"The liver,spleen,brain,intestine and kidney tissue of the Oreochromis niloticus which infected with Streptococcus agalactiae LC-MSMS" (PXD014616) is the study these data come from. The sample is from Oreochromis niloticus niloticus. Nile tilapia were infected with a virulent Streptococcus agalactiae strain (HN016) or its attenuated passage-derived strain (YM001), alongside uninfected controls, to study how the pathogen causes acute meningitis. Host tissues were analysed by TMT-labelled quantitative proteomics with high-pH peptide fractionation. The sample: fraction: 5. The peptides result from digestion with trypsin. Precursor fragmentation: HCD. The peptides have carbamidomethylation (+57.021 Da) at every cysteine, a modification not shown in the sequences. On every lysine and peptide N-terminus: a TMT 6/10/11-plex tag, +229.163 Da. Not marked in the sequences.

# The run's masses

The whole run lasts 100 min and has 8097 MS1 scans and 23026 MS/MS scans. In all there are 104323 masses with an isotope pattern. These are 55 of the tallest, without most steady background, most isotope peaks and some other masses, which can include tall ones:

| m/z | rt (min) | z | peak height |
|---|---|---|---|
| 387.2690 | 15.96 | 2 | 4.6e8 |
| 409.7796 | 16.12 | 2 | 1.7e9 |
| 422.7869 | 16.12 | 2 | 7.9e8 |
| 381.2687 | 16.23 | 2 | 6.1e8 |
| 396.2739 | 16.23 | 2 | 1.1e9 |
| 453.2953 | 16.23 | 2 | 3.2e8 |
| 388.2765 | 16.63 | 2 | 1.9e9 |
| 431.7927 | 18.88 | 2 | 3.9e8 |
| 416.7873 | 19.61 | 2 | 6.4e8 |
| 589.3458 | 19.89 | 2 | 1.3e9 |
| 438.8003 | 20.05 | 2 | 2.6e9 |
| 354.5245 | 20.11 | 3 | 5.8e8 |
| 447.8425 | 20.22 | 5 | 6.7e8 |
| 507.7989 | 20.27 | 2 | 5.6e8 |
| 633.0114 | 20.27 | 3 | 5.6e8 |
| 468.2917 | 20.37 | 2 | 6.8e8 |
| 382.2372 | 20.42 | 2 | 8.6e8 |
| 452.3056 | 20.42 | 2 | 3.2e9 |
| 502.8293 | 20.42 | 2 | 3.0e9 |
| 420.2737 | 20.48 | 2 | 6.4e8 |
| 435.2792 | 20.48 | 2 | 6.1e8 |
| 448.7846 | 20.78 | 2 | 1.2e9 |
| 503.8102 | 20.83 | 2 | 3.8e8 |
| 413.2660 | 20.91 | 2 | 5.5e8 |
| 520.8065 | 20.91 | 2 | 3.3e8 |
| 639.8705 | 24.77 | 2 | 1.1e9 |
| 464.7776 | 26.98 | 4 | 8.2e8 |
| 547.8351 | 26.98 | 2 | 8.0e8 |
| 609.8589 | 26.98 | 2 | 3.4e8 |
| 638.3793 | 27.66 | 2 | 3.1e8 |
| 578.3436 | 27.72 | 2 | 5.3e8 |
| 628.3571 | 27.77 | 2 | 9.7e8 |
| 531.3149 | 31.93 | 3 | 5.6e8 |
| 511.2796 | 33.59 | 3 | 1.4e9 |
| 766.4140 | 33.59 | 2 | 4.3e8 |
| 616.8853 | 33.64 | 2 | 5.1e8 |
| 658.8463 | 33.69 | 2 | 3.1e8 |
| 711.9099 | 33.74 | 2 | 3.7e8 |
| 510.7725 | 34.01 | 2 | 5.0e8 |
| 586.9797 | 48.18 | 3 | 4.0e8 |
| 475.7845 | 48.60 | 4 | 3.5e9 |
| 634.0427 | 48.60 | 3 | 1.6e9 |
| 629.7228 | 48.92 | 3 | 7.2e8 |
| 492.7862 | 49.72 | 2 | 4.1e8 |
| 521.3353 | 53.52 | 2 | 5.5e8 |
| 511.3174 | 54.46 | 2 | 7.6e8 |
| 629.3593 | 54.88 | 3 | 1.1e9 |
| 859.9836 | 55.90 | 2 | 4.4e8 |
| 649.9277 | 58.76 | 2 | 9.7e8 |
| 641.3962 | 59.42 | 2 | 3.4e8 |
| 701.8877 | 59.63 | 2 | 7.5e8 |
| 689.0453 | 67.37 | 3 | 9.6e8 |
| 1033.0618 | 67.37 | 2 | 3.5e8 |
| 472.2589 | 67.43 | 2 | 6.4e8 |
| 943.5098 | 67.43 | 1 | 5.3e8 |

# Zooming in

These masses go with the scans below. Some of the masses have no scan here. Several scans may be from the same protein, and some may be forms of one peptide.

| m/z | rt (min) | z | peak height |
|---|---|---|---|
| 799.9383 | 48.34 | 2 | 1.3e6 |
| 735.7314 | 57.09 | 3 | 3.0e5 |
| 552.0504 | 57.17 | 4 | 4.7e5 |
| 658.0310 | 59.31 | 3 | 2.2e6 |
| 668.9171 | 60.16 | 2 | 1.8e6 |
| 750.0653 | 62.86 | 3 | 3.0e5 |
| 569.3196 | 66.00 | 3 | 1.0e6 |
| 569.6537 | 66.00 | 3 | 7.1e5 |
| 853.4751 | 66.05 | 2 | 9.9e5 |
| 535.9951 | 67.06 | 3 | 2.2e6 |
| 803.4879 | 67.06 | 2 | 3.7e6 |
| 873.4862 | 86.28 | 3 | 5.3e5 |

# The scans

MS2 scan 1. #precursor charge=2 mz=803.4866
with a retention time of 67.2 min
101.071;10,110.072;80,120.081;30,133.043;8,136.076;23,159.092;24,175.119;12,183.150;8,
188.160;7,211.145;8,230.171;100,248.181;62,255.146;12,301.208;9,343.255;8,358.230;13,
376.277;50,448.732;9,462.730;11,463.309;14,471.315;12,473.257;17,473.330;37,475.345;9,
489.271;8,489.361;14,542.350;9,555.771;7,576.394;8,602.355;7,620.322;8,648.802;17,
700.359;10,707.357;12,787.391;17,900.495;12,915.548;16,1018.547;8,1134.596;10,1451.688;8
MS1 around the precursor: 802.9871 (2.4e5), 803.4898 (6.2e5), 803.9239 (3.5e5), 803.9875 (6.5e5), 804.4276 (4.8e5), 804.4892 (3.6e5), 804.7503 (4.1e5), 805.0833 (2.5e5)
Putative IDs:
1. AGMISTVEVLK - highly likely
From: Aminopeptidase (NPEPPS, A0A669EJ52)
Marked peaks: intact tag = 230.171, b1 = 301.208, b2 = 358.230, y1 = 376.277, b3 = 489.271, y2 = 489.361, b4 = 602.355, b8 = 1018.547

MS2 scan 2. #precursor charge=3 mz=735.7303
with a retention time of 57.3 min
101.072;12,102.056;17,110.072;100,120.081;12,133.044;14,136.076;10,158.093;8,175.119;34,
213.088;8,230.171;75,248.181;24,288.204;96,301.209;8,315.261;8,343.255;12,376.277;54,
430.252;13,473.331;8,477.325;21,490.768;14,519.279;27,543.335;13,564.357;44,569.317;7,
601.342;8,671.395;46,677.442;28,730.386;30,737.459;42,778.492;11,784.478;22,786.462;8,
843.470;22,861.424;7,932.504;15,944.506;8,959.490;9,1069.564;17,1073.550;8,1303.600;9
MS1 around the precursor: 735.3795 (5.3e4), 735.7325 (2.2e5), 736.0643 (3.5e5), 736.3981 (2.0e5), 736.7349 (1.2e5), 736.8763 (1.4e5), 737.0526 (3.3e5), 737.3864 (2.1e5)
Putative IDs:
1. LEEELHGVHSVEITDLR - almost certain
From: Transducin beta like 2 (TBL2, I3KLB5)
Marked peaks: E immonium = 102.056, H immonium = 110.072, y1-NH3 = 158.093, y1 = 175.119, intact tag = 230.171, y2 = 288.204, a1 = 315.261, b1 = 343.255, b6++ = 490.768, b7++ = 519.279, b3 = 601.342, b4 = 730.386, b5 = 843.470, y8 = 932.504, b15++ = 959.490, y9 = 1069.564

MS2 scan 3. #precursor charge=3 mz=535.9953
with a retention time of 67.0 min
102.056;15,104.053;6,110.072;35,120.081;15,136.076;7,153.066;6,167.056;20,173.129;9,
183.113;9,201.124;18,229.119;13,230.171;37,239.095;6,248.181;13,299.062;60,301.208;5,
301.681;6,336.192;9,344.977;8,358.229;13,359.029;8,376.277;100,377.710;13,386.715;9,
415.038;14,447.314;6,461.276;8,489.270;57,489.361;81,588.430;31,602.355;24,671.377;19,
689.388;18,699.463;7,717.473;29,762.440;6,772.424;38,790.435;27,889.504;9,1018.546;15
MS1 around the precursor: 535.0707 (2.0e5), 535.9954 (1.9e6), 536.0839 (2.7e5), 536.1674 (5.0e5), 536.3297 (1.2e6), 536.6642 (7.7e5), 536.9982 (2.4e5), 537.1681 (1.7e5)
The same neutral mass as scan 1, at another charge and at about the same time. Recurring here: scan 1's b1, b2, b3, b4, b8, y1 and y2.
Putative IDs:
1. AGMISTVEVLK - almost certain
From: Aminopeptidase (NPEPPS, A0A669EJ52)
Marked peaks: E immonium = 102.056, M immonium = 104.053, IS-CO internal = 173.129, IS-H2O internal = 183.113, IS internal = 201.124, VE internal = 229.119, intact tag = 230.171, b1 = 301.208, b2 = 358.229, y1 = 376.277, a3 = 461.276, b3 = 489.270, y2 = 489.361, y3 = 588.430, b4 = 602.355, b5-H2O = 671.377, b5 = 689.388, y4-H2O = 699.463, y4 = 717.473, a6 = 762.440, b6-H2O = 772.424, b6 = 790.435, b7 = 889.504, b8 = 1018.546

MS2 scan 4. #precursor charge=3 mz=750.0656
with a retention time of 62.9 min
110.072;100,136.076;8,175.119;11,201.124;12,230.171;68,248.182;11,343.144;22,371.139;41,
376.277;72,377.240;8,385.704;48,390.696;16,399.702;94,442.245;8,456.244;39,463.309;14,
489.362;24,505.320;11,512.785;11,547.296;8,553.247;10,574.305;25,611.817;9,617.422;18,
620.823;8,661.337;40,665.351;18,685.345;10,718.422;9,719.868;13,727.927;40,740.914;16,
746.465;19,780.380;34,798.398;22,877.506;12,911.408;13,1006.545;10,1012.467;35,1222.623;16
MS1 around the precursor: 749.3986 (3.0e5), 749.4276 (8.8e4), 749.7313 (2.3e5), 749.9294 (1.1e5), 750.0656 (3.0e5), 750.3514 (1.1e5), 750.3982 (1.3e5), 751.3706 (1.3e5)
Putative IDs:
1. QTDSHLISEEMEQLK at M+2 - almost certain
From: Ribosome binding protein 1a (RRBP1, A0A669BKQ4)
Marked peaks: H immonium = 110.072, IS internal = 201.124, intact tag = 230.171, y1 = 376.277, b5-H2O++ = 390.696, b5++ = 399.702, b6++ = 456.244, y2 = 489.362, b7++ = 512.785, b8-H2O++ = 547.296, b3 = 574.305, y8++ = 611.817, y3 = 617.422, b9++ = 620.823, b4 = 661.337, b10++ = 685.345, y4 = 746.465, b5-H2O = 780.380, b5 = 798.398, y5 = 877.506, y6 = 1006.545, y8 = 1222.623

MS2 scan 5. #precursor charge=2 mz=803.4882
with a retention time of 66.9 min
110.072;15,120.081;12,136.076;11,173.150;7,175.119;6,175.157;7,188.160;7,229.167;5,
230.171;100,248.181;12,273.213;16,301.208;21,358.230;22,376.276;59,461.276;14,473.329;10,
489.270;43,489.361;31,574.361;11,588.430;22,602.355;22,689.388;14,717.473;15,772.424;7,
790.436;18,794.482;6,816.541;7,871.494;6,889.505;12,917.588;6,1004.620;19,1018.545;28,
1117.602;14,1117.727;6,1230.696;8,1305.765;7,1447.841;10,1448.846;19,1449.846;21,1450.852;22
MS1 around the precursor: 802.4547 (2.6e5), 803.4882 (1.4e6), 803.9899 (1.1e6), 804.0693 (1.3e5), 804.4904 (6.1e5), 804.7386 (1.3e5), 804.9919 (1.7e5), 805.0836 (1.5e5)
The same neutral mass as scan 3, at another charge and at about the same time. Recurring here: scan 3's b5, b6, b7, b8, y1, y2, y3 and y4.
Putative IDs:
1. AGMISTVEVLK - almost certain
From: Aminopeptidase (NPEPPS, A0A669EJ52)
Marked peaks: intact tag = 230.171, a1 = 273.213, b1 = 301.208, b2 = 358.230, y1 = 376.276, a3 = 461.276, b3 = 489.270, y2 = 489.361, a4 = 574.361, y3 = 588.430, b4 = 602.355, b5 = 689.388, y4 = 717.473, b6-H2O = 772.424, b6 = 790.436, precursor-H2O++ = 794.482, y5 = 816.541, b7-H2O = 871.494, b7 = 889.505, y6 = 917.588, y7 = 1004.620, b8 = 1018.545, b10 = 1230.696, y10 = 1305.765

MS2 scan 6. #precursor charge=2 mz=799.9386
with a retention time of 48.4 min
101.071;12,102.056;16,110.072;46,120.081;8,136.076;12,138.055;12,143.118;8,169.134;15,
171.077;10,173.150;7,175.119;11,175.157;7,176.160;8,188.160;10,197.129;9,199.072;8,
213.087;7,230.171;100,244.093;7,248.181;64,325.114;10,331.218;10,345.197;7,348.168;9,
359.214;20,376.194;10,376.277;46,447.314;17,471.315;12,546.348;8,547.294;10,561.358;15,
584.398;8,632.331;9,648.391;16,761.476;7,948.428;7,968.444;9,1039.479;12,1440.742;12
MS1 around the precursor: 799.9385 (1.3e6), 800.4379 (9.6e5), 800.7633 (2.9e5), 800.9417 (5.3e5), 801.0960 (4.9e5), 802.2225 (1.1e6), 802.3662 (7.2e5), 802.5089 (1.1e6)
Putative IDs:
1. ETSYEEALAK - almost certain
From: Ribosome binding protein 1a (RRBP1, A0A669BKQ4)
Marked peaks: E immonium = 102.056, Y immonium = 136.076, intact tag = 230.171, a1 = 331.218, b1 = 359.214, y1 = 376.277, y2 = 447.314, b3 = 547.294, b6 = 968.444, b7 = 1039.479

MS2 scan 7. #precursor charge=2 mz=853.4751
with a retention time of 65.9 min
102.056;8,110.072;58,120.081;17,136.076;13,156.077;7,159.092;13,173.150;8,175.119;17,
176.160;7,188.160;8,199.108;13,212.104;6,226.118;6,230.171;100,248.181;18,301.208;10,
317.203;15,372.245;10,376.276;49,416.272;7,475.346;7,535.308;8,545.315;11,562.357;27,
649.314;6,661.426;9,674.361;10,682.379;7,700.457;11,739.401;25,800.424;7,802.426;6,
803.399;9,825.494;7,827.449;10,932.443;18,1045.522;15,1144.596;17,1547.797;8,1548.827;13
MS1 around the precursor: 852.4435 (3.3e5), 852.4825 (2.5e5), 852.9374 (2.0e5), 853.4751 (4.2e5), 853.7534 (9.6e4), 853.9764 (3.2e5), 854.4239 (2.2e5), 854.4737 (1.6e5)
Putative IDs:
1. SVEEEELVWK - almost certain
From: Ribosome binding protein 1a (RRBP1, A0A669BKQ4)
Marked peaks: E immonium = 102.056, W immonium = 159.092, intact tag = 230.171, b1 = 317.203, y1 = 376.276, b2 = 416.272, b3 = 545.315, y2 = 562.357, y3 = 661.426, b4 = 674.361, b5 = 803.399, b6 = 932.443, b7 = 1045.522, b8 = 1144.596

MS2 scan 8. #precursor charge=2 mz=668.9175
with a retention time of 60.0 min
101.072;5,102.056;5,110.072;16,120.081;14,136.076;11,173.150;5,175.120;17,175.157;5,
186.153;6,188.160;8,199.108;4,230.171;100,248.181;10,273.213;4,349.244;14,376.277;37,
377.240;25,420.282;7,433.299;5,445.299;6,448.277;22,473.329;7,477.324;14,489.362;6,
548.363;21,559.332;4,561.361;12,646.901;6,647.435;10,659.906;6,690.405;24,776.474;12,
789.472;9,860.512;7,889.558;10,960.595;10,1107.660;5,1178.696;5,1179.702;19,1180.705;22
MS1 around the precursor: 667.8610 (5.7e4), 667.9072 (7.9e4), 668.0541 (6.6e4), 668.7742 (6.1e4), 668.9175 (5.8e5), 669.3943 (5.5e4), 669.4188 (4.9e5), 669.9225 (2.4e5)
Putative IDs:
1. FALEVATK - almost certain
From: Aminopeptidase (NPEPPS, A0A669EJ52)
Marked peaks: E immonium = 102.056, F immonium = 120.081, intact tag = 230.171, a1 = 349.244, y1 = 376.277, b1 = 377.240, a2 = 420.282, b2 = 448.277, y2 = 477.324, y3 = 548.363, b3 = 561.361, y4 = 647.435, precursor-H2O++ = 659.906, b4 = 690.405, y5 = 776.474, b5 = 789.472, b6 = 860.512, y6 = 889.558, y7 = 960.595

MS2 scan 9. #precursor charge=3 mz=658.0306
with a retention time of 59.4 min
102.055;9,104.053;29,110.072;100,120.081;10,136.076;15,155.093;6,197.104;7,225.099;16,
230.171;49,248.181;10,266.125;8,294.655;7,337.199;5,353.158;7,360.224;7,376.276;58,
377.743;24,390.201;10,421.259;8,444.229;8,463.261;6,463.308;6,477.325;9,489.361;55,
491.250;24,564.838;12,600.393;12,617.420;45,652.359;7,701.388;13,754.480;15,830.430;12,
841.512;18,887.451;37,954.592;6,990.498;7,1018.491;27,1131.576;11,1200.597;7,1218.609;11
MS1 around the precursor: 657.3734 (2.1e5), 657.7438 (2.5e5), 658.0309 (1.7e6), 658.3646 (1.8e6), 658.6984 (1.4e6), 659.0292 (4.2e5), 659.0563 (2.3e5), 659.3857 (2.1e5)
Putative IDs:
1. CTPIEGMLSHQLK - almost certain
From: Proliferation-associated 2G4, a (PA2G4, A0A669F2T2)
Marked peaks: E immonium = 102.055, M immonium = 104.053, H immonium = 110.072, SH-CO internal = 197.104, SH internal = 225.099, intact tag = 230.171, HQ internal = 266.125, SHQ internal = 353.158, y1 = 376.276, y4++ = 377.743, b1 = 390.201, y5++ = 421.259, y2 = 489.361, b2 = 491.250, y3-NH3 = 600.393, y3 = 617.420, precursor-NH3+++ = 652.359, b4 = 701.388, y4 = 754.480, b5 = 830.430, y5 = 841.512, b6 = 887.451, y6 = 954.592, a7 = 990.498, b7 = 1018.491, b8 = 1131.576, b9-H2O = 1200.597, b9 = 1218.609

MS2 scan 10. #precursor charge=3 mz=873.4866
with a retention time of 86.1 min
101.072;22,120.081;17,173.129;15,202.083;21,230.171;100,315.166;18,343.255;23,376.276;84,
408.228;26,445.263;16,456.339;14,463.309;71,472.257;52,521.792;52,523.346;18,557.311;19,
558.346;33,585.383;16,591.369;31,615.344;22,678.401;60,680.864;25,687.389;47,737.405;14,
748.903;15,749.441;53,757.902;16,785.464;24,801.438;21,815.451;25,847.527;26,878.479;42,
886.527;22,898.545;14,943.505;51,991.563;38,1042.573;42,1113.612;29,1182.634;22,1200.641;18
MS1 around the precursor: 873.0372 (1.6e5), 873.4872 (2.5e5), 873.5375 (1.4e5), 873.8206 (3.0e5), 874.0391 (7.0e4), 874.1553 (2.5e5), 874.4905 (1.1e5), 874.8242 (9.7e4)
Putative IDs:
1. SQLEQQVASINSLLEASQSK - almost certain
From: Ribosome binding protein 1a (RRBP1, A0A669BKQ4)
Marked peaks: Q immonium = 101.072, NS internal = 202.083, intact tag = 230.171, SIN internal = 315.166, y1 = 376.276, b2 = 445.263, y2 = 463.309, b3 = 558.346, y3 = 591.369, y4 = 678.401, b4 = 687.389, y5 = 749.441, b5 = 815.451, y6 = 878.479, b6 = 943.505, y7 = 991.563, b7 = 1042.573, b8 = 1113.612, b9-H2O = 1182.634, b9 = 1200.641

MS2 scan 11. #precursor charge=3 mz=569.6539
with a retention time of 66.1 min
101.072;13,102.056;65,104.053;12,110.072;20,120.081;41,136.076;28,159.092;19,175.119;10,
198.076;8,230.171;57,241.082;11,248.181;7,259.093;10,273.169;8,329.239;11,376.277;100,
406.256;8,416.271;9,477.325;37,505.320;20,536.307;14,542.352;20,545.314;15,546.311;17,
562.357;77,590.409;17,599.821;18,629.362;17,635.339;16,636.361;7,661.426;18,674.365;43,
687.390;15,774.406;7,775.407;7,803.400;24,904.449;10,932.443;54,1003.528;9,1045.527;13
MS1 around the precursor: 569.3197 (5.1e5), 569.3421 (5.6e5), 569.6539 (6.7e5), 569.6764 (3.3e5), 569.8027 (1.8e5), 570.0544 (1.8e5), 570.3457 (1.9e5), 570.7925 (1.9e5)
Putative IDs:
1. SVEEEELVWK at M+1 - almost certain
From: Ribosome binding protein 1a (RRBP1, A0A669BKQ4)
Marked peaks: E immonium = 102.056, W immonium = 159.092, intact tag = 230.171, EE-H2O internal = 241.082, EE internal = 259.093, y2-NH3++ = 273.169, y1 = 376.277, b2 = 416.271, b3 = 545.314, y2 = 562.357, y3 = 661.426, a5 = 775.407, b5 = 803.400, a6 = 904.449, b6 = 932.443, b7 = 1045.527

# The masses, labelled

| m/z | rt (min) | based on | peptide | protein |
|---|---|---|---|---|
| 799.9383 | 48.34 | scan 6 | ETSYEEALAK | RRBP1 |
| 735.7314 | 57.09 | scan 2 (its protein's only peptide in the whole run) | LEEELHGVHSVEITDLR | TBL2 (rests on one peptide) |
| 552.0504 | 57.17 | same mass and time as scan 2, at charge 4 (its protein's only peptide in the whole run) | LEEELHGVHSVEITDLR | TBL2 (rests on one peptide) |
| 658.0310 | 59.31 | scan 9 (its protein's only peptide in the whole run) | CTPIEGMLSHQLK | PA2G4 (rests on one peptide) |
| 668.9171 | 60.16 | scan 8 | FALEVATK | NPEPPS |
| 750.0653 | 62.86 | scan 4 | QTDSHLISEEMEQLK at M+2 | RRBP1 |
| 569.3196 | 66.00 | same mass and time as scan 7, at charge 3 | SVEEEELVWK | RRBP1 |
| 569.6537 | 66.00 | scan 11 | SVEEEELVWK at M+1 | RRBP1 |
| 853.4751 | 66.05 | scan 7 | SVEEEELVWK | RRBP1 |
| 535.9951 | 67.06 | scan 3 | AGMISTVEVLK | NPEPPS |
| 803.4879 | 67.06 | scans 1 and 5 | AGMISTVEVLK | NPEPPS |
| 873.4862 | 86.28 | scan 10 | SQLEQQVASINSLLEASQSK | RRBP1 |

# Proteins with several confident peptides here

- Scans 1, 3, 5 and 8: 2 peptides of Aminopeptidase (NPEPPS, A0A669EJ52). These scans cover residues 310-317 and 654-664 of its 943 residues.
- Scans 4, 6, 7, 10 and 11: 4 peptides of Ribosome binding protein 1a (RRBP1, A0A669BKQ4). These scans cover residues 35-44, 707-726, 949-958 and 1002-1016 of its 1163 residues.